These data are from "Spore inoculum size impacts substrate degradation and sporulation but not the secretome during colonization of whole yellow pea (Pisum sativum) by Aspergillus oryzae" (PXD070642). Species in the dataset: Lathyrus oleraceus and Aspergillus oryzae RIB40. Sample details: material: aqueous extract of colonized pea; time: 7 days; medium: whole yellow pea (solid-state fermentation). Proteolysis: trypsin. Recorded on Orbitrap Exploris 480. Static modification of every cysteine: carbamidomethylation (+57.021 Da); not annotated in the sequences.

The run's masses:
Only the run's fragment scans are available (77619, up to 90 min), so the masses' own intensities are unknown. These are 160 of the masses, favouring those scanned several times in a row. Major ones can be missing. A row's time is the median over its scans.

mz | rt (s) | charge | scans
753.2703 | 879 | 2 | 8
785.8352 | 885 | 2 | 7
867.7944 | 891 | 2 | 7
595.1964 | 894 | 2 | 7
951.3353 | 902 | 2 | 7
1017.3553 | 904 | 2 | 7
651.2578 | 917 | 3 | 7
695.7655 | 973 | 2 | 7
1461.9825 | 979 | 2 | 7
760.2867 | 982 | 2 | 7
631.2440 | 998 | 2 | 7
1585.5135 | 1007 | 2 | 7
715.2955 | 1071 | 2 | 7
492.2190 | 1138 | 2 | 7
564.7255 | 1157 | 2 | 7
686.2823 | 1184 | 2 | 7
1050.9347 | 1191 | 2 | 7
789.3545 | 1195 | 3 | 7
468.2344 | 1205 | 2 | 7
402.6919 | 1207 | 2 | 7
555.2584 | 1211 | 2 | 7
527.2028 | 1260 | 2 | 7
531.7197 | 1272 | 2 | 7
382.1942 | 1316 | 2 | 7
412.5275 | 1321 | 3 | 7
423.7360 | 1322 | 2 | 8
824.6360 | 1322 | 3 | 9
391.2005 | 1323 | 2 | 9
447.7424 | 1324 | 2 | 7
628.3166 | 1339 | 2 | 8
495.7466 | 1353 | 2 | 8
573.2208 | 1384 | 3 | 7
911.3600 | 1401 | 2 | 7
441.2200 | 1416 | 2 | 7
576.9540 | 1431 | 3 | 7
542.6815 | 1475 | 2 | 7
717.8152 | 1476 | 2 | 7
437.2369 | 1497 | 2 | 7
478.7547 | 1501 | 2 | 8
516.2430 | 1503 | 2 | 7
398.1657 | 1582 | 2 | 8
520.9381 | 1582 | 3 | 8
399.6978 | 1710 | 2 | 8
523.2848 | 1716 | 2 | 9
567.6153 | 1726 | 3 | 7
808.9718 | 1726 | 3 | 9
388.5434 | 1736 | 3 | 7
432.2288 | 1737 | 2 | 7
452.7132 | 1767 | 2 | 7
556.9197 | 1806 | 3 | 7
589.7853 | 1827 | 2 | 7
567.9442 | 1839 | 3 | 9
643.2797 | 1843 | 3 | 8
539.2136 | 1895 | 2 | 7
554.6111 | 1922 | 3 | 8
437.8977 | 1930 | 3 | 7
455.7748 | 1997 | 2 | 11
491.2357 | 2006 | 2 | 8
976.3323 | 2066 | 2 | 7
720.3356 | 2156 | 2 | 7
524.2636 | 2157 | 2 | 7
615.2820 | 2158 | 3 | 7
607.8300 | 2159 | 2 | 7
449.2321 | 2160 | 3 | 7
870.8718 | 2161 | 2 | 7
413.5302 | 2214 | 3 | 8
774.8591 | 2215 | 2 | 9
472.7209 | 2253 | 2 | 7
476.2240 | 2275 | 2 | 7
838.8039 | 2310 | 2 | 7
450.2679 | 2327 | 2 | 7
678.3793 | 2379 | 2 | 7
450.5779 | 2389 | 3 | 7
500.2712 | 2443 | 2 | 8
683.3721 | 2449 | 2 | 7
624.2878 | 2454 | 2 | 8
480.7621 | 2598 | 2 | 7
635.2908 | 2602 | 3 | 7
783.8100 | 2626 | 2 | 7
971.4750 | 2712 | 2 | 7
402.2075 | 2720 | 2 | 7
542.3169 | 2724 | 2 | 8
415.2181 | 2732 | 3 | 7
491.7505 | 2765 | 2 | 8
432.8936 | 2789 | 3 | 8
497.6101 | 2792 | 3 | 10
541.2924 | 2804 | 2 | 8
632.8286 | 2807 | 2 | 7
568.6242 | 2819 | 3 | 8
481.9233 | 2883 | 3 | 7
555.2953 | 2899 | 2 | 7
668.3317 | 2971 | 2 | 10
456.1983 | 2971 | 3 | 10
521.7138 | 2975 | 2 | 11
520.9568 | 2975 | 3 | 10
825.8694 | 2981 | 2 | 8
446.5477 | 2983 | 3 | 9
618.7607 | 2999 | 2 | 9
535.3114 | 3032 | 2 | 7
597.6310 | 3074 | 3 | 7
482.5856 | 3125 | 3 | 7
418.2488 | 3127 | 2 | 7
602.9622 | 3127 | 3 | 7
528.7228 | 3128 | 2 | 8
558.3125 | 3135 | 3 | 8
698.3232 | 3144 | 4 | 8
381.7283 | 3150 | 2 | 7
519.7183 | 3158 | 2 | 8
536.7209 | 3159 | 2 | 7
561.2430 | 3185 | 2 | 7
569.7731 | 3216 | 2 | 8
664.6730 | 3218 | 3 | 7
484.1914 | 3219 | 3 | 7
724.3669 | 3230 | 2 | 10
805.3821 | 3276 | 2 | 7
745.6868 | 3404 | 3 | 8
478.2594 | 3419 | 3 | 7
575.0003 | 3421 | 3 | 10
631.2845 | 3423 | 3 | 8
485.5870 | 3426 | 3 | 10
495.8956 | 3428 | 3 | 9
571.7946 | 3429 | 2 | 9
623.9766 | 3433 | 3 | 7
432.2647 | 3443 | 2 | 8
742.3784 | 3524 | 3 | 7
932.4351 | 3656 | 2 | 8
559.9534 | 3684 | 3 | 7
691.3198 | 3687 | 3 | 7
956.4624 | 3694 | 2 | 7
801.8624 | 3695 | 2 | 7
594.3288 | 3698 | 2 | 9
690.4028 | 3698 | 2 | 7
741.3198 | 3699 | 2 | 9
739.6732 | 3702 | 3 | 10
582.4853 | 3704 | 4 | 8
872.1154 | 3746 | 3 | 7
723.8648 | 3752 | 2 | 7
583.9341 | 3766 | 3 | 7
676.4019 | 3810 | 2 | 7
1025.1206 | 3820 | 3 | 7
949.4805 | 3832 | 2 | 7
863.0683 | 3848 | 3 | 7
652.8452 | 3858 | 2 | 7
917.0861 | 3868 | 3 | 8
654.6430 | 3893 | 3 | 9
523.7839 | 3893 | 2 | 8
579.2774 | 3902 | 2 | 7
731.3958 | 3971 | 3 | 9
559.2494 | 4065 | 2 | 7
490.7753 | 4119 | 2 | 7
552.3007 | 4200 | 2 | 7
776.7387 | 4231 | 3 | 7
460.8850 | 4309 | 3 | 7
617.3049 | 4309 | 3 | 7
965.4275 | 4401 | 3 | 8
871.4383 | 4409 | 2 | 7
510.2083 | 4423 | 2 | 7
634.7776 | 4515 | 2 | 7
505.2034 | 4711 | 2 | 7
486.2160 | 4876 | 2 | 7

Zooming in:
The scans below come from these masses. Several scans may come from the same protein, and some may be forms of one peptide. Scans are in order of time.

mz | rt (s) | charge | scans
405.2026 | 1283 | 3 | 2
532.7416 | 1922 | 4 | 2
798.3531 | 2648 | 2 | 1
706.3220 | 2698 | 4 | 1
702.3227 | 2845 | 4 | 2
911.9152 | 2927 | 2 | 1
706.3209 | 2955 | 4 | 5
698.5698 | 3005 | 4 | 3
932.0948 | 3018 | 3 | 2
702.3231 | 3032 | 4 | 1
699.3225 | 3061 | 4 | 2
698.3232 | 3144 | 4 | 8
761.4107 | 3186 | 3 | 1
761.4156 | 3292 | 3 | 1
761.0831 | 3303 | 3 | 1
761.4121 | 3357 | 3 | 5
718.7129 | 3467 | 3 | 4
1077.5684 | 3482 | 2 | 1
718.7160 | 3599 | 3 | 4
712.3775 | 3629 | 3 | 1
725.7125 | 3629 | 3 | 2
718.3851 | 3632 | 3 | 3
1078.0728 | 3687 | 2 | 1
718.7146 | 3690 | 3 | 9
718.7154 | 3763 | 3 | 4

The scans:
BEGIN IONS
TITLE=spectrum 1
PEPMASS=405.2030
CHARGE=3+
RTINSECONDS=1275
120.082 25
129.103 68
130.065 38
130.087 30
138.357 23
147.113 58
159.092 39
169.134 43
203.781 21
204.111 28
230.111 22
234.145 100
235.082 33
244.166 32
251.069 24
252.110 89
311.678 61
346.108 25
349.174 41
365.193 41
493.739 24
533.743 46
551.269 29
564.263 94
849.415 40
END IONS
Peptide: INHWVSQDSK [almost certain, 99%]
Source protein: SspA (sspA, C5H8J4)
Labelled peaks: {"234.145": "y2", "564.263": "y5", "252.110": "NH internal", "129.103": "y1-H2O", "147.113": "y1", "365.193": "b3", "349.174": "y3", "849.415": "y7", "159.092": "Imm-W", "130.087": "y1-NH3", "551.269": "b4", "493.739": "y8++", "230.111": "y4-H2O++"}

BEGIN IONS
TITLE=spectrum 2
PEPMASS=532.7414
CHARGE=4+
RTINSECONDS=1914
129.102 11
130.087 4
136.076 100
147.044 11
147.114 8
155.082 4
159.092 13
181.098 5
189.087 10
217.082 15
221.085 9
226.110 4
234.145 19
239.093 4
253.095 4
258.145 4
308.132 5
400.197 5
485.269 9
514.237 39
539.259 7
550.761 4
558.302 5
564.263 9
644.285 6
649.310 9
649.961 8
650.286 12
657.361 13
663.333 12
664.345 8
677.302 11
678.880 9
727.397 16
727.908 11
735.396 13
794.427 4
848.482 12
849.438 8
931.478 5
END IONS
Against scan 1, this peptide measures about 914.35 Da heavier. The peaks in common include scan 1's y1, y2 and y5.
Peptide: YQDHQENINHWVSQDSK [highly likely, 90%]
Source protein: SspA (sspA, C5H8J4)
Labelled peaks: {"136.076": "Imm-Y", "234.145": "y2", "159.092": "Imm-W", "663.333": "y6", "129.102": "y1-H2O", "564.263": "y5", "147.114": "y1", "130.087": "y1-NH3", "550.761": "y9++"}

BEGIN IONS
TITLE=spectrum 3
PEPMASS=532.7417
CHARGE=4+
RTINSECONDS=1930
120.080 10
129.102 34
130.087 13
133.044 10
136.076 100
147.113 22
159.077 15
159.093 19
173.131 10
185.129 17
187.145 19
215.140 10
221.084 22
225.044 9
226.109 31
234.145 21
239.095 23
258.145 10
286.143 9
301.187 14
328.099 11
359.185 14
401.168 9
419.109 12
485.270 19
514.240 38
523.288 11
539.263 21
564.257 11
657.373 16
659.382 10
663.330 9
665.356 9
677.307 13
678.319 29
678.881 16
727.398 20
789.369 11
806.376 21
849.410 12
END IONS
Same precursor as scan 2 and at about the same time. Shared peaks include scan 2's y1, y2, y5 and y6.
Peptide: YQDHQENINHWVSQDSK [highly likely, 90%]
Source protein: SspA (sspA, C5H8J4)
Labelled peaks: {"136.076": "Imm-Y", "129.102": "y1-H2O", "147.113": "y1", "234.145": "y2", "159.093": "Imm-W", "130.087": "y1-NH3", "849.410": "y7", "564.257": "y5", "663.330": "y6", "401.168": "b6++"}

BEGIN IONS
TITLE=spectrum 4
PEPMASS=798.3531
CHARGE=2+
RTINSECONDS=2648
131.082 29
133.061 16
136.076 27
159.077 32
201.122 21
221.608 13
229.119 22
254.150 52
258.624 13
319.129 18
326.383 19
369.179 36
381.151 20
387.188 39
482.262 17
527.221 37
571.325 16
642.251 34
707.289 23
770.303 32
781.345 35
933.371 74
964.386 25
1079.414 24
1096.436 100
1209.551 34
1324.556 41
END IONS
Peptide: GTIDLYYQDHQEN [almost certain, 99%]
Source protein: SspA (sspA, C5H8J4)
Labelled peaks: {"1096.436": "y8", "933.371": "y7", "254.150": "b3-H2O", "1324.556": "y10", "387.188": "b4", "527.221": "y4", "369.179": "b4-H2O", "642.251": "y5", "770.303": "y6", "159.077": "b2", "131.082": "a2", "136.076": "Imm-Y", "1079.414": "y8-NH3", "229.119": "ID internal", "201.122": "ID-CO internal", "381.151": "QDH internal", "482.262": "b5-H2O", "133.061": "y1"}

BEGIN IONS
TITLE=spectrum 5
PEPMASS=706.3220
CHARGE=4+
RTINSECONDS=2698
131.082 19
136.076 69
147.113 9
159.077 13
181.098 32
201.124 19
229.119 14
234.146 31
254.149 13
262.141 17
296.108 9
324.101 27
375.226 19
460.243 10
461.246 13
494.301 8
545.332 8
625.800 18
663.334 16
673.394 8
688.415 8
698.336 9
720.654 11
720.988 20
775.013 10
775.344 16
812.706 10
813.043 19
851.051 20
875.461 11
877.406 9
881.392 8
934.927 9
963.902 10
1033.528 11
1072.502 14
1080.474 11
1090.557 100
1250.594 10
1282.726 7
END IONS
Peptide: GTIDLYYQDHQENINHW[Dioxidation]VSQDSK [highly likely, 85%]
Source protein: SspA (sspA, C5H8J4)
Labelled peaks: {"136.076": "Imm-Y", "234.146": "y2", "851.051": "y20+++", "720.988": "b17+++ 13C", "813.043": "y19+++ 13C", "131.082": "a2", "775.344": "y18+++ 13C", "663.334": "b6", "254.149": "b3-H2O", "159.077": "b2", "720.654": "b17+++", "1080.474": "b17++", "775.013": "y18+++", "812.706": "y19+++", "877.406": "y14++", "147.113": "y1", "934.927": "y15++", "881.392": "y7"}

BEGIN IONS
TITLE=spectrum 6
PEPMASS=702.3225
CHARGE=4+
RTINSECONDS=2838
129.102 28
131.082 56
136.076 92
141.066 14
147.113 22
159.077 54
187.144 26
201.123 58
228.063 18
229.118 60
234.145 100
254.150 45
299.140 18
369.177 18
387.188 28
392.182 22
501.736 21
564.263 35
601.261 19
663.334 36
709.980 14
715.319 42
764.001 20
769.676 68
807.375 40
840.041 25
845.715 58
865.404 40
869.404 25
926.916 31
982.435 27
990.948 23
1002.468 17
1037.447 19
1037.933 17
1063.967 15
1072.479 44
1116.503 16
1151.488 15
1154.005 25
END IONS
Compared with scan 5, the neutral mass is about 16.00 Da lighter. Recurring here: that scan's b2, b6, y1 and y2. Moved by the same mass, divided by the ion's charge: scan 5's b17++ to 1072.479, b17+++ to 715.319, y7 to 865.404, y14++ to 869.404, y15++ to 926.916.
Peptide: GTIDLYYQDHQENINHW[Oxidation]VSQDSK [more likely than not, 75%]
Source protein: SspA (sspA, C5H8J4), if the peptide is right
Labelled peaks: {"234.145": "y2", "136.076": "Imm-Y", "769.676": "y18+++", "229.118": "ID internal", "845.715": "y20+++", "201.123": "ID-CO internal", "131.082": "a2", "159.077": "b2", "254.150": "b3-H2O", "1072.479": "b17++", "715.319": "b17+++", "807.375": "y19+++", "865.404": "y7", "663.334": "b6", "564.263": "y5", "926.916": "y15++", "129.102": "y1-H2O", "387.188": "b4", "982.435": "y16-NH3++", "869.404": "y14++", "1154.005": "y18++", "990.948": "y16++", "147.113": "y1", "392.182": "DLY internal", "501.736": "y8++", "369.177": "b4-H2O", "1002.468": "y8", "1116.503": "y9", "1063.967": "b17-NH3++", "141.066": "b2-H2O"}

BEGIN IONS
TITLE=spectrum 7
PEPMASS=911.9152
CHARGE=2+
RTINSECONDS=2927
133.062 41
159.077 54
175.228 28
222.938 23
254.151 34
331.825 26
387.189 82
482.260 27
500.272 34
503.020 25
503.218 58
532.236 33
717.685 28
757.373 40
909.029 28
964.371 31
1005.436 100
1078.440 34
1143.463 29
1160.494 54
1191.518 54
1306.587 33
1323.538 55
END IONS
Against scan 4, the neutral mass is about 227.12 Da heavier. Recurring here: that scan's b2, b4 and y1. Shifted by that mass: that scan's y7 to 1160.494 (y9 here).
Peptide: GTIDLYYQDHQENIN [highly likely, 90%]
Source protein: SspA (sspA, C5H8J4)
Labelled peaks: {"387.189": "b4", "159.077": "b2", "1160.494": "y9", "133.062": "y1", "254.151": "b3-H2O", "500.272": "b5", "1143.463": "y9-NH3", "482.260": "b5-H2O"}

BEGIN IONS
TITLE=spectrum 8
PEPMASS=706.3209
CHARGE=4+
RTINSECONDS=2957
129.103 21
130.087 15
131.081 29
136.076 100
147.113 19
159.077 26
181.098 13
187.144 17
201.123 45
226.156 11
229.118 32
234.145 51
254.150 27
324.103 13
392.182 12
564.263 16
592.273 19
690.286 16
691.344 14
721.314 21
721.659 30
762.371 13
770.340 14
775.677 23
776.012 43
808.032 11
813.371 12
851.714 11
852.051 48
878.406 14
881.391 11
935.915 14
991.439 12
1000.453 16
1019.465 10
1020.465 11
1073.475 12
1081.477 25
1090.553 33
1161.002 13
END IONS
Peptide: GTIDLYYQDHQENINHW[Dioxidation]VSQDSK [about even, 40%]
Source protein: SspA (sspA, C5H8J4), if the peptide is right
Labelled peaks: {"136.076": "Imm-Y", "234.145": "y2", "131.081": "a2", "254.150": "b3-H2O", "159.077": "b2", "129.103": "y1-H2O", "147.113": "y1", "1000.453": "y8-H2O", "564.263": "y5", "130.087": "y1-NH3", "392.182": "DLY internal"}

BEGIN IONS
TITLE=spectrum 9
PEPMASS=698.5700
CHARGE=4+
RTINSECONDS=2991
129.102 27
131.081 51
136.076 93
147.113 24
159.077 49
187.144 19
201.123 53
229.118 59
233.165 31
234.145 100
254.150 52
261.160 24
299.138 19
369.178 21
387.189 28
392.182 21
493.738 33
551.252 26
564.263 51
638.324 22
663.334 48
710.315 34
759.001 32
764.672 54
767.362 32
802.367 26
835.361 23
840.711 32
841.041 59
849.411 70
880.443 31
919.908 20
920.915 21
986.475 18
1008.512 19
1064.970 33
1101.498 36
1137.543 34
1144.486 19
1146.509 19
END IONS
Relative to scan 5, the neutral mass is about 31.01 Da lighter. Recurring here: scan 5's b2, b6, y1 and y2. Shifted by that mass, divided by the ion's charge: that scan's b17++ to 1064.970, b17+++ to 710.315, y18+++ to 764.672, y19+++ to 802.367, y20+++ to 840.711.
Peptide: GTIDLYYQDHQENIN[Deamidated]HWVSQDSK [almost certain, 98%]
Source protein: SspA (sspA, C5H8J4)
Labelled peaks: {"234.145": "y2", "136.076": "Imm-Y", "849.411": "y7", "841.041": "y20+++ 13C", "229.118": "ID internal", "764.672": "y18+++", "201.123": "ID-CO internal", "254.150": "b3-H2O", "131.081": "a2", "564.263": "y5", "159.077": "b2", "663.334": "b6", "1101.498": "y9", "710.315": "b17+++", "493.738": "y8++", "1064.970": "b17++", "840.711": "y20+++", "387.189": "b4", "129.102": "y1-H2O", "802.367": "y19+++", "551.252": "y9++", "147.113": "y1", "392.182": "DLY internal", "369.178": "b4-H2O", "1146.509": "y18++", "986.475": "y8"}

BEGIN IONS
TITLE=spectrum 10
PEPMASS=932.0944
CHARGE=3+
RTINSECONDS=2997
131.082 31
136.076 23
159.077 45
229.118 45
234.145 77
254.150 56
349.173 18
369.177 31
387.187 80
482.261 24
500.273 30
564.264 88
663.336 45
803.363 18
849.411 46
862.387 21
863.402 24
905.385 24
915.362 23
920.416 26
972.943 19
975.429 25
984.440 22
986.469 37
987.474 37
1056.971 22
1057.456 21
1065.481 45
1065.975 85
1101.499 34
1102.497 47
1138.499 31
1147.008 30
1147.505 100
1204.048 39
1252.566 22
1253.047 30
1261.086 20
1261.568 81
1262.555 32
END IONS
Peptide: no peptide assigned

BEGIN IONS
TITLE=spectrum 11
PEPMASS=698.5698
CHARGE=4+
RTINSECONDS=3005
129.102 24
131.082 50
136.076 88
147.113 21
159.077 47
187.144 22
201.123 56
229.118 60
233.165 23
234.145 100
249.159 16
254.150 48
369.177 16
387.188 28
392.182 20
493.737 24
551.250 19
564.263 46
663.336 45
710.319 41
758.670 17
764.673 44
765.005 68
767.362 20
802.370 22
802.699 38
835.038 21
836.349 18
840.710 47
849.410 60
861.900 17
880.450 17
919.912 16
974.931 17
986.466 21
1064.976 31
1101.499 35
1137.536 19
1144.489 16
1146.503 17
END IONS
The same precursor as scan 9 and at about the same time. Shared peaks include scan 9's y8, y8++, y9, y9++, y18++, y18+++, y19+++ and y20+++.
Peptide: GTIDLYYQDHQENIN[Deamidated]HWVSQDSK [almost certain, 98%]
Source protein: SspA (sspA, C5H8J4)
Labelled peaks: {"234.145": "y2", "136.076": "Imm-Y", "765.005": "y18+++ 13C", "849.410": "y7", "229.118": "ID internal", "201.123": "ID-CO internal", "131.082": "a2", "254.150": "b3-H2O", "159.077": "b2", "840.710": "y20+++", "564.263": "y5", "663.336": "b6", "764.673": "y18+++", "710.319": "b17+++", "802.699": "y19+++ 13C", "1101.499": "y9", "1064.976": "b17++", "387.188": "b4", "493.737": "y8++", "129.102": "y1-H2O", "802.370": "y19+++", "147.113": "y1", "986.466": "y8", "392.182": "DLY internal", "551.250": "y9++", "1146.503": "y18++", "861.900": "y14++", "974.931": "y16-NH3++", "369.177": "b4-H2O"}

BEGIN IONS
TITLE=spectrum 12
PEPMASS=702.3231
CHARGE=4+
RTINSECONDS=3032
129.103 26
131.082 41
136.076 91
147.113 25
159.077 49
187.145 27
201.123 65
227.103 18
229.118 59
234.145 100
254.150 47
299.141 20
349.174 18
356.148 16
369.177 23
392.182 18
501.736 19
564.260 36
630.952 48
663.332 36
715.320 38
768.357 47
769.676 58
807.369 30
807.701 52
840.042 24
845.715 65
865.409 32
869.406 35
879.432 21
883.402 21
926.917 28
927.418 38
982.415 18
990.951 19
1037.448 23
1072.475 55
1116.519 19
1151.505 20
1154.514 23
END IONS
Relative to scan 9, this peptide measures about 15.01 Da heavier. Shared peaks include that scan's b2, b6, y1, y2 and y5. Moved by the same mass, divided by the ion's charge: scan 9's b17++ to 1072.475, b17+++ to 715.320, y9 to 1116.519, y18+++ to 769.676, y19+++ to 807.369.
Peptide: GTIDLYYQDHQENINHW[Oxidation]VSQDSK [more likely than not, 75%]
Source protein: SspA (sspA, C5H8J4), if the peptide is right
Labelled peaks: {"234.145": "y2", "136.076": "Imm-Y", "845.715": "y20+++", "201.123": "ID-CO internal", "229.118": "ID internal", "769.676": "y18+++", "1072.475": "b17++", "807.701": "y19+++ 13C", "159.077": "b2", "254.150": "b3-H2O", "131.082": "a2", "715.320": "b17+++", "927.418": "y15++ 13C", "564.260": "y5", "663.332": "b6", "869.406": "y14++", "865.409": "y7", "807.369": "y19+++", "926.917": "y15++", "129.103": "y1-H2O", "147.113": "y1", "369.177": "b4-H2O", "883.402": "y21+++", "501.736": "y8++", "990.951": "y16++", "1116.519": "y9", "349.174": "y3", "392.182": "DLY internal", "982.415": "y16-NH3++"}

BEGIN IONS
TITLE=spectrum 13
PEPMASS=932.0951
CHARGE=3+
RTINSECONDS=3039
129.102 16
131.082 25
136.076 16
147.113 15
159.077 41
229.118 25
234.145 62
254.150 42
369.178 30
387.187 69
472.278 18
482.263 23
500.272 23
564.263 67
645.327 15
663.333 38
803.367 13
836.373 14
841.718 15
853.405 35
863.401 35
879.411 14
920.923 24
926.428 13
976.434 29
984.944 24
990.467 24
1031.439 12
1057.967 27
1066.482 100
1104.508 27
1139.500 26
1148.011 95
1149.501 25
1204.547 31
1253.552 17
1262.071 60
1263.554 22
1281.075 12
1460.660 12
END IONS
Relative to scan 9, this peptide measures about 3.01 Da heavier. The peaks in common include scan 9's b2, b4, b6, y1, y2 and y5. Moved by the same mass, divided by the ion's charge: that scan's b17++ to 1066.482, y9 to 1104.508, y18++ to 1148.011.
Peptide: GTIDLYYQDHQENINHW[Trp->Kynurenin]VSQDSK [highly likely, 85%]
Source protein: SspA (sspA, C5H8J4)
Labelled peaks: {"1066.482": "b17++", "1148.011": "y18++", "387.187": "b4", "564.263": "y5", "234.145": "y2", "1262.071": "y20++", "254.150": "b3-H2O", "159.077": "b2", "663.333": "b6", "863.401": "y14++", "853.405": "y7", "1204.547": "y19++", "369.178": "b4-H2O", "976.434": "y16-NH3++", "1057.967": "b17-NH3++", "1104.508": "y9", "1139.500": "y18-NH3++", "229.118": "ID internal", "131.082": "a2", "984.944": "y16++", "920.923": "y15++", "990.467": "y8", "482.263": "b5-H2O", "500.272": "b5", "472.278": "a5", "1253.552": "y20-NH3++", "129.102": "y1-H2O", "136.076": "Imm-Y", "645.327": "b6-H2O", "147.113": "y1", "879.411": "y21+++", "836.373": "y7-NH3", "926.428": "p-NH3+++", "1281.075": "b21++"}

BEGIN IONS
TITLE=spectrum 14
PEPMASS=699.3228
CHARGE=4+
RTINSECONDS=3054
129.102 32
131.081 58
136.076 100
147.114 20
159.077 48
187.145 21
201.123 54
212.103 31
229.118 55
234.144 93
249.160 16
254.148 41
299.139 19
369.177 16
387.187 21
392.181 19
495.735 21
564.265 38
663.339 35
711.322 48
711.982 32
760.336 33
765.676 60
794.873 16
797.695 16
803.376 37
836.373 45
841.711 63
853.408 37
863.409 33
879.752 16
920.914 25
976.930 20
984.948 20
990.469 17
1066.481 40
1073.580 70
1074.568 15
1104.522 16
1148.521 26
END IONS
Same neutral mass as scan 13, at another charge and at about the same time. Shared peaks include scan 13's y2, y5, y7, y8, y9, y14++, y15++ and y16++.
Peptide: GTIDLYYQDHQENINHW[Trp->Kynurenin]VSQDSK [highly likely, 85%]
Source protein: SspA (sspA, C5H8J4)
Labelled peaks: {"136.076": "Imm-Y", "234.144": "y2", "841.711": "y20+++", "765.676": "y18+++", "131.081": "a2", "229.118": "ID internal", "201.123": "ID-CO internal", "159.077": "b2", "711.322": "b17+++", "836.373": "y7-NH3", "254.148": "b3-H2O", "1066.481": "b17++", "564.265": "y5", "853.408": "y7", "803.376": "y19+++", "663.339": "b6", "863.409": "y14++", "129.102": "y1-H2O", "920.914": "y15++", "495.735": "y8++", "387.187": "b4", "147.114": "y1", "984.948": "y16++", "392.181": "DLY internal", "990.469": "y8", "794.873": "y13++", "1104.522": "y9", "369.177": "b4-H2O"}

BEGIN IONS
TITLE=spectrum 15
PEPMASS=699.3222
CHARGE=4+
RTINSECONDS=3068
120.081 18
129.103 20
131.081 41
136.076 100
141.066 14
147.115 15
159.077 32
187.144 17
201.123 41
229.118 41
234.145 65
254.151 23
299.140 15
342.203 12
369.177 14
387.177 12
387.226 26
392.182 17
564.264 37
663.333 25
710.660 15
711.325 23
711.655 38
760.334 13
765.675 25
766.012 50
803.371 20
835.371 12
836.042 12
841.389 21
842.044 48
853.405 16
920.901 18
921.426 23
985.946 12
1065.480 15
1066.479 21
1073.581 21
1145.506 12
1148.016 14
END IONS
Peptide: GTIDLYYQDHQENINHW[Trp->Kynurenin]VSQDSK [about even, 40%]
Source protein: SspA (sspA, C5H8J4), if the peptide is right
Labelled peaks: {"136.076": "Imm-Y", "234.145": "y2", "766.012": "y18+++ 13C", "131.081": "a2", "229.118": "ID internal", "201.123": "ID-CO internal", "711.655": "b17+++ 13C", "564.264": "y5", "159.077": "b2", "765.675": "y18+++", "663.333": "b6", "711.325": "b17+++", "254.151": "b3-H2O", "1066.479": "b17++", "129.103": "y1-H2O", "803.371": "y19+++", "392.182": "DLY internal", "853.405": "y7", "147.115": "y1", "141.066": "b2-H2O", "369.177": "b4-H2O", "1148.016": "y18++", "342.203": "IDL internal"}

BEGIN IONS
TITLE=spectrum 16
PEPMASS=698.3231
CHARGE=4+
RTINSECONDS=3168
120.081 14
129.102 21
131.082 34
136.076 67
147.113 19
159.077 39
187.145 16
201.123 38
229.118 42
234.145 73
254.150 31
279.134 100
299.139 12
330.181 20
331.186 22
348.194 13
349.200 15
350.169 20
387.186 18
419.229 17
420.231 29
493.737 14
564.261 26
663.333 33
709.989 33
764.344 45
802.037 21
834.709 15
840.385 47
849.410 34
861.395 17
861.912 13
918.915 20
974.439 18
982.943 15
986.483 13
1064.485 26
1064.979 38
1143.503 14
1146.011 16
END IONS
Against scan 11, this peptide measures about 0.99 Da lighter. Shared peaks include that scan's b4, b6, y1, y2, y5, y7, y8 and y8++. Moved by the same mass, divided by the ion's charge: scan 11's b17++ to 1064.485, b17+++ to 709.989, y14++ to 861.395, y18++ to 1146.011, y18+++ to 764.344.
Peptide: GTIDLYYQDHQENINHWVSQDSK [almost certain, 99%]
Source protein: SspA (sspA, C5H8J4)
Labelled peaks: {"234.145": "y2", "136.076": "Imm-Y", "840.385": "y20+++", "764.344": "y18+++", "229.118": "ID internal", "159.077": "b2", "1064.979": "b17++ 13C", "201.123": "ID-CO internal", "131.082": "a2", "849.410": "y7", "709.989": "b17+++", "663.333": "b6", "254.150": "b3-H2O", "564.261": "y5", "1064.485": "b17++", "802.037": "y19+++", "129.102": "y1-H2O", "918.915": "y15++", "147.113": "y1", "974.439": "y16-NH3++", "387.186": "b4", "861.395": "y14++", "1146.011": "y18++", "982.943": "y16++", "493.737": "y8++", "986.483": "y8"}

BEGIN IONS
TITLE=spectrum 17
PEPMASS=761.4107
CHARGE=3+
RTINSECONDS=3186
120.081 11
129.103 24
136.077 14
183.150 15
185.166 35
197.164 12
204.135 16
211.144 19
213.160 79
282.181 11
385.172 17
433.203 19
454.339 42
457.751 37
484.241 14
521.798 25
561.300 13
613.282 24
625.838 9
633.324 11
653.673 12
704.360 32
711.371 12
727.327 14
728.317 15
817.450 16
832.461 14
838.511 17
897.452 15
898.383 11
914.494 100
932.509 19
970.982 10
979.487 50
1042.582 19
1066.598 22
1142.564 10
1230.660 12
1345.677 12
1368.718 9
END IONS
Peptide: KVLIPASEVENSTPLATVNN[Deamidated]GK [highly likely, 85%]; else KVLIPASEVENSTPLATVN[Deamidated]NGK [less likely, 5%]
These differ only in where the modification sits.
Source protein: SspA (sspA, C5H8J4)
Labelled peaks, taking the likeliest candidate: {"914.494": "y9", "213.160": "VL internal", "454.339": "b4", "457.751": "y9++", "185.166": "VL-CO internal", "704.360": "y7", "613.282": "PASEVE internal", "129.103": "y1-H2O", "1066.598": "b10", "433.203": "y4", "211.144": "b2-NH3", "838.511": "b8", "385.172": "PASE internal", "817.450": "y8", "204.135": "y2", "897.452": "y9-NH3", "484.241": "PASEV internal", "1345.677": "y13", "282.181": "IPA internal", "633.324": "y6", "1368.718": "b13", "625.838": "b12-NH3++"}

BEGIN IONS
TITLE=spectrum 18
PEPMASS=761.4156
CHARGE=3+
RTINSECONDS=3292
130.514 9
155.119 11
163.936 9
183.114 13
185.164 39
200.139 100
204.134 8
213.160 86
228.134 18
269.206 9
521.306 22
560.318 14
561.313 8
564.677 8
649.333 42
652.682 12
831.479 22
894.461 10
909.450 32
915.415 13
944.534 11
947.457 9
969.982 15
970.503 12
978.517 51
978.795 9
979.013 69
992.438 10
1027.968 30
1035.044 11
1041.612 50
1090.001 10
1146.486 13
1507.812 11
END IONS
Peptide: VLIPASEVENSTPLATVNNGKK as its M+1 isotope [highly likely, 90%]
Source protein: SspA (sspA, C5H8J4)
Labelled peaks: {"213.160": "b2", "979.013": "y19++ 13C", "978.517": "y19++", "1041.612": "y10", "185.164": "a2", "521.306": "y10++", "831.479": "y8", "969.982": "y19-NH3++", "560.318": "y5", "1035.044": "y20++", "944.534": "y9", "894.461": "y17++"}

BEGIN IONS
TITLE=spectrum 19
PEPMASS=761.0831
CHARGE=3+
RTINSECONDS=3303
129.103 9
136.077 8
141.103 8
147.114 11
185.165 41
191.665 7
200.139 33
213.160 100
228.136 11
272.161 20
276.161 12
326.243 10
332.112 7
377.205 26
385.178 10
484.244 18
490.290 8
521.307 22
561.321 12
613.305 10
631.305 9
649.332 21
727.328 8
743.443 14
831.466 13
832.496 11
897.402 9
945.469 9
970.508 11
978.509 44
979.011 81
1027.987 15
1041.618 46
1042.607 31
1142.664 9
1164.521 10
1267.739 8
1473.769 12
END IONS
Peptide: VLIPASEVENSTPLATVNNGKK [highly likely, 90%]
Source protein: SspA (sspA, C5H8J4)
Labelled peaks: {"213.160": "b2", "979.011": "y19++ 13C", "1041.618": "y10", "978.509": "y19++", "185.165": "a2", "521.307": "y10++", "272.161": "ATV internal", "484.244": "PASEV internal", "831.466": "y8", "147.114": "y1", "326.243": "b3", "1142.664": "y11", "129.103": "y1-H2O"}

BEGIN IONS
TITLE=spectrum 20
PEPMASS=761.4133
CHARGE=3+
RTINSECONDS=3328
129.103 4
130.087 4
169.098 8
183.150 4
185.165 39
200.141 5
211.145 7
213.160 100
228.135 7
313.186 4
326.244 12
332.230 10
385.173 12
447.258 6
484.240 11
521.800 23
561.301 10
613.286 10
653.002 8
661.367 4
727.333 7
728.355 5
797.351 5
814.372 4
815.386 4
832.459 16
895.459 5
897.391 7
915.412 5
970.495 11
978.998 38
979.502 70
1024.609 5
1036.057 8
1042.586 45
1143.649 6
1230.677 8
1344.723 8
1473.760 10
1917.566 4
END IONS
Relative to scan 19, this peptide measures about 0.99 Da heavier. Shared peaks include that scan's b2 and b3. Shifted by that mass, divided by the ion's charge: scan 19's y8 to 832.459, y10 to 1042.586, y10++ to 521.800, y11 to 1143.649, y19++ to 978.998.
Peptide: VLIPASEVENSTPLATVNN[Deamidated]GKK [almost certain, 98%]
Source protein: SspA (sspA, C5H8J4)
Labelled peaks: {"213.160": "b2", "979.502": "y19++ 13C", "1042.586": "y10", "185.165": "a2", "978.998": "y19++", "521.800": "y10++", "832.459": "y8", "385.173": "PASE internal", "326.244": "b3", "970.495": "y19-NH3++", "484.240": "PASEV internal", "332.230": "y3", "561.301": "y5", "1473.760": "y14", "613.286": "PASEVE internal", "1230.677": "y12", "169.098": "PA internal", "653.002": "y19+++", "1344.723": "y13", "211.145": "IP internal", "1143.649": "y11", "447.258": "y4", "129.103": "y1-H2O", "183.150": "IP-CO internal", "130.087": "y1-NH3"}

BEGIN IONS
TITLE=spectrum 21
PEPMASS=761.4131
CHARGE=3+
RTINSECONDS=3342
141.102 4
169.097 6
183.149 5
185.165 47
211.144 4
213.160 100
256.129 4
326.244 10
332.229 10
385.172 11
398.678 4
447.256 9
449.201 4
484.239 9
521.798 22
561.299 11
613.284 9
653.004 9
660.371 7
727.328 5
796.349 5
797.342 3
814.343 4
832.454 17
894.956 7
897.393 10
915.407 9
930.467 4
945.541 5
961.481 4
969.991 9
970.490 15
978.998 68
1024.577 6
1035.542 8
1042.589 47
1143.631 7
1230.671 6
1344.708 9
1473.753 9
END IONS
The same precursor as scan 20 and at about the same time. Recurring here: scan 20's y10, y10++, y11, y12, y13, y14, y19++ and y19+++.
Peptide: VLIPASEVENSTPLATVNN[Deamidated]GKK [almost certain, 98%]
Source protein: SspA (sspA, C5H8J4)
Labelled peaks: {"213.160": "b2", "978.998": "y19++", "1042.589": "y10", "185.165": "a2", "521.798": "y10++", "832.454": "y8", "970.490": "y19-NH3++", "561.299": "y5", "385.172": "PASE internal", "332.229": "y3", "326.244": "b3", "969.991": "y19-H2O++", "613.284": "PASEVE internal", "1473.753": "y14", "653.004": "y19+++", "484.239": "PASEV internal", "447.256": "y4", "1344.708": "y13", "1035.542": "y20++", "894.956": "y17++", "1143.631": "y11", "660.371": "y6", "1230.671": "y12", "1024.577": "y10-H2O", "169.097": "PA internal", "945.541": "y9", "183.149": "IP-CO internal", "141.102": "PA-CO internal", "256.129": "PAS internal", "930.467": "y18++", "211.144": "IP internal"}

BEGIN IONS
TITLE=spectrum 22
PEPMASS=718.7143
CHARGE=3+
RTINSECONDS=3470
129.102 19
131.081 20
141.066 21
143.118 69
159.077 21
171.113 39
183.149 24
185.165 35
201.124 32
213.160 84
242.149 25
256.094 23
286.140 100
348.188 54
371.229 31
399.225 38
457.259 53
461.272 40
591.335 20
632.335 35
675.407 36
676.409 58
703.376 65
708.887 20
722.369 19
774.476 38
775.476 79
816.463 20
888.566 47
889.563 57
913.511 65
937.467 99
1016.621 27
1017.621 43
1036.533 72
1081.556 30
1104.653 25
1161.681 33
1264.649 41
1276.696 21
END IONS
Peptide: VLIPASEVEN[Deamidated]STPLATVNNGK [more likely than not, 65%]; else VLIPASEVENSTPLATVNNGK as its M+1 isotope [less likely, 10%]
The 1 Da shift has two readings: isotope or deamidation.
Source protein: SspA (sspA, C5H8J4), if the peptide is right
Labelled peaks, taking the likeliest candidate: {"286.140": "STP internal", "213.160": "b2", "703.376": "y7", "913.511": "y9", "457.259": "y9++", "399.225": "STPL internal", "632.335": "y6", "185.165": "a2", "816.463": "y8", "129.102": "y1-H2O"}

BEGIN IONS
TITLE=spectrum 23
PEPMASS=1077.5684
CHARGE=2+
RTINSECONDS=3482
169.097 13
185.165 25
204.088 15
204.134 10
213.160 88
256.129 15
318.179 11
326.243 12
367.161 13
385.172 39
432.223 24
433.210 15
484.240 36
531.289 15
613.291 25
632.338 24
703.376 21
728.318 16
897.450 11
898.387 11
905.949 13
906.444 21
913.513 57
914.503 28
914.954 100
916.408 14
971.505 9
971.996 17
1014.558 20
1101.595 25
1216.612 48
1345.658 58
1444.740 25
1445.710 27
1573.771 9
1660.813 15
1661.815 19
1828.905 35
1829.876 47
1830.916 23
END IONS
Compared with scan 17, this peptide measures about 128.09 Da lighter. Recurring here: that scan's y2 and y13. Moved by the same mass: that scan's b4 to 326.243 (b3 here).
Peptide: VLIPASEVEN[Deamidated]STPLATVNNGK [almost certain, 99%]
Source protein: SspA (sspA, C5H8J4)
Labelled peaks: {"914.954": "y18++", "213.160": "b2", "1345.658": "y13", "913.513": "y9", "1216.612": "y12", "385.172": "PASE internal", "484.240": "PASEV internal", "1828.905": "y18", "1101.595": "y11", "185.165": "a2", "1444.740": "y14", "432.223": "y4", "632.338": "y6", "703.376": "y7", "906.444": "y18-NH3++", "1014.558": "y10", "1661.815": "y16 13C", "256.129": "PAS internal", "531.289": "y5", "1660.813": "y16", "905.949": "y18-H2O++", "169.097": "PA internal", "326.243": "b3", "318.179": "y3", "204.134": "y2", "1573.771": "y15", "971.505": "y19++"}

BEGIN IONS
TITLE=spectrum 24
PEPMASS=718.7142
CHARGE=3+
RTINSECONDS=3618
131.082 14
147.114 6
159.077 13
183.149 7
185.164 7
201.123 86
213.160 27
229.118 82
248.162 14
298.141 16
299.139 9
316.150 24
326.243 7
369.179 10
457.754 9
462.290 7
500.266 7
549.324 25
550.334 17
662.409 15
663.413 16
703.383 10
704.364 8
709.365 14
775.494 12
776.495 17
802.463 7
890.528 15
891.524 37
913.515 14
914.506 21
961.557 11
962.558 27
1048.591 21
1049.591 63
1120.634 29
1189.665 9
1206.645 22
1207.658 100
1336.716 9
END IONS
Compared with scan 17, the neutral mass is about 128.09 Da lighter. The peaks in common include scan 17's y7, y9 and y9++. Moved by the same mass: that scan's b4 to 326.243 (b3 here).
Peptide: VLIPASEVENSTPLATVNN[Deamidated]GK [about even, 60%]; else VLIPASEVENSTPLATVN[Deamidated]NGK [less likely, 10%]
These differ only in where the modification sits.
Source protein: SspA (sspA, C5H8J4), if the peptide is right
Labelled peaks, taking the likeliest candidate: {"213.160": "b2", "914.506": "y9", "457.754": "y9++", "704.364": "y7", "326.243": "b3", "185.164": "a2", "147.114": "y1"}

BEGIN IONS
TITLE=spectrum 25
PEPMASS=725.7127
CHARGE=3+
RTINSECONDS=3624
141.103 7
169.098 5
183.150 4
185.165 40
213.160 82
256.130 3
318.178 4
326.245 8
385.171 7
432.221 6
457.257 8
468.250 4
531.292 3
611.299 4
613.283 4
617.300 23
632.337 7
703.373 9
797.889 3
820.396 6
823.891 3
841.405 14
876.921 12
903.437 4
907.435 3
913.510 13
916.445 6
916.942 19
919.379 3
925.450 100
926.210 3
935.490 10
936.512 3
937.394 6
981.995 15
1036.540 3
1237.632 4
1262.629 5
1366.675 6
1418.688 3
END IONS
Peptide: none found

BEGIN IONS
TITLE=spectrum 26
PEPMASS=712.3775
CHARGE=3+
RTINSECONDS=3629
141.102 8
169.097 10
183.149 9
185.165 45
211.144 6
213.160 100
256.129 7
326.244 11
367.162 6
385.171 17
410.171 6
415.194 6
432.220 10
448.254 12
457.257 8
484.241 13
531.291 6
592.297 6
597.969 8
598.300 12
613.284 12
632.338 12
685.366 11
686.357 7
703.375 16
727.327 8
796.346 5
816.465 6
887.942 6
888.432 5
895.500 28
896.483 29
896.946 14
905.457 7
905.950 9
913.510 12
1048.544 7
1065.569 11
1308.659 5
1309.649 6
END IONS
Peptide: VLIPASEVENS[Dehydrated]TPLATVNNGK [less likely, 20%]; else VLIPASEVENST[Dehydrated]PLATVNNGK [less likely, 15%]
These differ only in where the modification sits.
Source protein: SspA (sspA, C5H8J4), if the peptide is right
Labelled peaks, taking the likeliest candidate: {"213.160": "b2", "185.165": "a2", "896.483": "y9-NH3", "895.500": "y9-H2O", "385.171": "PASE internal", "703.375": "y7", "896.946": "y18-NH3++", "484.241": "PASEV internal", "632.338": "y6", "913.510": "y9", "448.254": "y9-H2O++", "613.284": "PASEVE internal", "1065.569": "y11-H2O", "326.244": "b3", "685.366": "y7-H2O", "432.220": "y4", "169.097": "PA internal", "183.149": "IP-CO internal", "905.950": "y18++ 13C", "141.102": "PA-CO internal", "457.257": "y9++", "256.129": "PAS internal", "686.357": "y7-NH3", "905.457": "y18++", "531.291": "y5", "211.144": "IP internal", "415.194": "y4-NH3", "816.465": "y8", "1309.649": "y13-NH3", "1308.659": "y13-H2O"}

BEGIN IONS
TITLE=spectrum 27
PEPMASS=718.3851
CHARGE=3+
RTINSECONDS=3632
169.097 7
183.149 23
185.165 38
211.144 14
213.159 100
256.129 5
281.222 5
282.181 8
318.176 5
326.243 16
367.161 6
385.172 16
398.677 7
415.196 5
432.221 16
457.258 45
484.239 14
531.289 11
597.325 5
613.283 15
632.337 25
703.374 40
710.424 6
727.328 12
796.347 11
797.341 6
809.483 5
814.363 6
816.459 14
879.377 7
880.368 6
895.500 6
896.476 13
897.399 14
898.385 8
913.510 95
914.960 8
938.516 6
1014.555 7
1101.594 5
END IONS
Relative to scan 23, the neutral mass is about 0.99 Da lighter. Shared peaks include that scan's y3, y4, y5, y6, y7, y9, y10 and y11.
Peptide: VLIPASEVENSTPLATVNNGK [almost certain, 99%]
Source protein: SspA (sspA, C5H8J4)
Labelled peaks: {"213.159": "b2", "913.510": "y9", "457.258": "y9++", "703.374": "y7", "185.165": "a2", "632.337": "y6", "183.149": "IP-CO internal", "432.221": "y4", "326.243": "b3", "385.172": "PASE internal", "613.283": "PASEVE internal", "816.459": "y8", "484.239": "PASEV internal", "211.144": "IP internal", "896.476": "y9-NH3", "531.289": "y5", "282.181": "IPA internal", "1014.555": "y10", "169.097": "PA internal", "895.500": "y9-H2O", "938.516": "b9", "256.129": "PAS internal", "415.196": "y4-NH3", "1101.594": "y11", "809.483": "b8", "318.176": "y3"}

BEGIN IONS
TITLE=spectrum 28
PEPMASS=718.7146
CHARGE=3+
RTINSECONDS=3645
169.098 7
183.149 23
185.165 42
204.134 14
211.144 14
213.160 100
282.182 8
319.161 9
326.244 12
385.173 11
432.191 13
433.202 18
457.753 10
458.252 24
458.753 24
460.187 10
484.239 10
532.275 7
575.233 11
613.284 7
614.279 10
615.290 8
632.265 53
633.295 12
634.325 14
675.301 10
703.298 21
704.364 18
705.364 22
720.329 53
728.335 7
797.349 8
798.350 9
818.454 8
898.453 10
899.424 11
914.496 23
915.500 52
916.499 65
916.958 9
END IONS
The same neutral mass as scan 23, in a different charge state, but 3 min later. A modification may sit on another residue here, which would move the fragments between the two sites. Shared peaks include that scan's b2, b3 and y2.
Peptide: VLIPASEVENSTPLATVNN[Deamidated]GK [highly likely, 90%]
Source protein: SspA (sspA, C5H8J4)
Labelled peaks: {"213.160": "b2", "185.165": "a2", "914.496": "y9", "433.202": "y4", "704.364": "y7", "204.134": "y2", "326.244": "b3", "385.173": "PASE internal", "457.753": "y9++", "484.239": "PASEV internal", "319.161": "y3", "282.182": "IPA internal", "613.284": "PASEVE internal", "532.275": "y5"}

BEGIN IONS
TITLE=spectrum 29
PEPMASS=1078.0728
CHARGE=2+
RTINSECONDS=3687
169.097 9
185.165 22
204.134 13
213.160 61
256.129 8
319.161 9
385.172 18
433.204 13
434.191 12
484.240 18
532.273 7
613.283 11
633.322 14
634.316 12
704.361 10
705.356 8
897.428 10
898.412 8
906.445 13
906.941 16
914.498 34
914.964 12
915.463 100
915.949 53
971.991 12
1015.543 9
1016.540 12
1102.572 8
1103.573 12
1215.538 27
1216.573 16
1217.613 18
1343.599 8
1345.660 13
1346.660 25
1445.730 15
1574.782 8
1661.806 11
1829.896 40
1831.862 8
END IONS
Peptide: no reliable match

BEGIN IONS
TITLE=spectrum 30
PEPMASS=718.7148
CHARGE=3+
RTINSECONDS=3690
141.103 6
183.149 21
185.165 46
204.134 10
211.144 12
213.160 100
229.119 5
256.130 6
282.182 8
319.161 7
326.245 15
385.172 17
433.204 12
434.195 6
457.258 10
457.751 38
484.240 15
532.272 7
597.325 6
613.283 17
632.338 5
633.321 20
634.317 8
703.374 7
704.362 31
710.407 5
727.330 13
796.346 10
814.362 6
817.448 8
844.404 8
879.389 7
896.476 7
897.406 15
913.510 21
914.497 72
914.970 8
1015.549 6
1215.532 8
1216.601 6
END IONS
Same neutral mass as scan 23, at another charge, but 3 min later. A modification may sit on another residue here, which would move the fragments between the two sites. Shared peaks include scan 23's b2, b3 and y2.
Peptide: VLIPASEVENSTPLATVNN[Deamidated]GK [almost certain, 98%]
Source protein: SspA (sspA, C5H8J4)
Labelled peaks: {"213.160": "b2", "914.497": "y9", "185.165": "a2", "457.751": "y9++", "704.362": "y7", "183.149": "IP-CO internal", "633.321": "y6", "385.172": "PASE internal", "613.283": "PASEVE internal", "484.240": "PASEV internal", "326.245": "b3", "211.144": "IP internal", "433.204": "y4", "204.134": "y2", "817.448": "y8", "282.182": "IPA internal", "896.476": "y9-H2O", "532.272": "y5", "319.161": "y3", "1015.549": "y10", "256.130": "PAS internal", "229.119": "EV internal", "710.407": "b7"}

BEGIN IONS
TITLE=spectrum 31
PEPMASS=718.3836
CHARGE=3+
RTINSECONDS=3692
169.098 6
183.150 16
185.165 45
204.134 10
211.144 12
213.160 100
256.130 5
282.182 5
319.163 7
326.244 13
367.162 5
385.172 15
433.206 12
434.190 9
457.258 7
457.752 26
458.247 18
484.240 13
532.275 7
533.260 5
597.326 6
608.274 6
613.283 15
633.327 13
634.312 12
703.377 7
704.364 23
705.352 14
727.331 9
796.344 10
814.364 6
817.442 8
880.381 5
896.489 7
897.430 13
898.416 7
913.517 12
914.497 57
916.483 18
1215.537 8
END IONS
The same precursor as scan 27. Shared peaks include scan 27's b2, b3, y7, y9 and y9++.
Peptide: VLIPASEVENSTPLATVNNGK [highly likely, 90%]
Source protein: SspA (sspA, C5H8J4)
Labelled peaks: {"213.160": "b2", "185.165": "a2", "613.283": "PASEVE internal", "385.172": "PASE internal", "326.244": "b3", "484.240": "PASEV internal", "913.517": "y9", "204.134": "y2", "896.489": "y9-NH3", "703.377": "y7", "457.258": "y9++", "282.182": "IPA internal", "256.130": "PAS internal"}

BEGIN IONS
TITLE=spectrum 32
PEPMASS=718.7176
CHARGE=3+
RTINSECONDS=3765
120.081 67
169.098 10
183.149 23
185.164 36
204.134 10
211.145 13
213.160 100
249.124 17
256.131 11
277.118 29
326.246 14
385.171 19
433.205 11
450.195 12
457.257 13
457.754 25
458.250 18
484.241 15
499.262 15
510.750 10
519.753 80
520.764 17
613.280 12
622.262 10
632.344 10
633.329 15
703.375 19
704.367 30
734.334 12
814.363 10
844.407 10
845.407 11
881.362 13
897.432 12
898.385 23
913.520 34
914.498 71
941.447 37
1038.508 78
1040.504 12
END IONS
Same precursor as scan 30. Shared peaks include scan 30's b2, b3, y2, y4, y6, y7, y9 and y9++.
Peptide: VLIPASEVENSTPLATVNN[Deamidated]GK [more likely than not, 80%]; else VLIPASEVENSTPLATVN[Deamidated]NGK [less likely, 10%]
These differ only in where the modification sits.
Source protein: SspA (sspA, C5H8J4)
Labelled peaks, taking the likeliest candidate: {"213.160": "b2", "914.498": "y9", "185.164": "a2", "704.367": "y7", "457.754": "y9++", "385.171": "PASE internal", "499.262": "y10-H2O++", "484.241": "PASEV internal", "633.329": "y6", "326.246": "b3", "256.131": "PAS internal", "433.205": "y4", "204.134": "y2"}

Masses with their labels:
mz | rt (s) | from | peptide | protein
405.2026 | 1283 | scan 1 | INHWVSQDSK | sspA
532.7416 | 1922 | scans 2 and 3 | YQDHQENINHWVSQDSK | sspA
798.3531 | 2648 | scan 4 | GTIDLYYQDHQEN | sspA
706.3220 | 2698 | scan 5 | GTIDLYYQDHQENINHW[Dioxidation]VSQDSK | sspA
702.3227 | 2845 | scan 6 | GTIDLYYQDHQENINHW[Oxidation]VSQDSK (uncertain) | sspA, if the peptide is right
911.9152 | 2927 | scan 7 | GTIDLYYQDHQENIN | sspA
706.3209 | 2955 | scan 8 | GTIDLYYQDHQENINHW[Dioxidation]VSQDSK (only a guess) | sspA, if the peptide is right
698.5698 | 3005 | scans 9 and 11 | GTIDLYYQDHQENIN[Deamidated]HWVSQDSK | sspA
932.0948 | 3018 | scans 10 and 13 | GTIDLYYQDHQENINHW[Trp->Kynurenin]VSQDSK | sspA
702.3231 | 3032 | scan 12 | GTIDLYYQDHQENINHW[Oxidation]VSQDSK (uncertain) | sspA, if the peptide is right
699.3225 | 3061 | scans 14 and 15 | GTIDLYYQDHQENINHW[Trp->Kynurenin]VSQDSK | sspA
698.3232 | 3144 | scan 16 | GTIDLYYQDHQENINHWVSQDSK | sspA
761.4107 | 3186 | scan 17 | KVLIPASEVENSTPLATVNN[Deamidated]GK (site uncertain) | sspA
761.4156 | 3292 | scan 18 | VLIPASEVENSTPLATVNNGKK as its M+1 isotope | sspA
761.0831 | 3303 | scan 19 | VLIPASEVENSTPLATVNNGKK | sspA
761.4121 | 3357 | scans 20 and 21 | VLIPASEVENSTPLATVNN[Deamidated]GKK | sspA
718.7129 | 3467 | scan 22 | VLIPASEVEN[Deamidated]STPLATVNNGK (uncertain) | sspA, if the peptide is right
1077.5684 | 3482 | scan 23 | VLIPASEVEN[Deamidated]STPLATVNNGK | sspA
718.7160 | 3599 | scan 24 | VLIPASEVENSTPLATVNN[Deamidated]GK (uncertain) | sspA, if the peptide is right
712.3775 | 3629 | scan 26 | VLIPASEVENS[Dehydrated]TPLATVNNGK (only a guess) | sspA, if the peptide is right
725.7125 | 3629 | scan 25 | unlabelled | -
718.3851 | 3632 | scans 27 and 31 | VLIPASEVENSTPLATVNNGK | sspA
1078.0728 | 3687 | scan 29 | unlabelled | -
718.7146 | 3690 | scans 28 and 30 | VLIPASEVENSTPLATVNN[Deamidated]GK | sspA
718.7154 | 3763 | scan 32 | VLIPASEVENSTPLATVNN[Deamidated]GK (site uncertain) | sspA

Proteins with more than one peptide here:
- Scans 1, 2, 3, 4, 5, 7, 9, 11, 13, 14, 16, 17, 18, 19, 20, 21, 23, 27, 28, 30, 31 and 32: 8 peptides of SspA (sspA, C5H8J4). These scans cover residues 182-204 and 209-231 of its 305 residues. Scans 6, 8, 12, 15, 22, 24 and 26 may belong here too.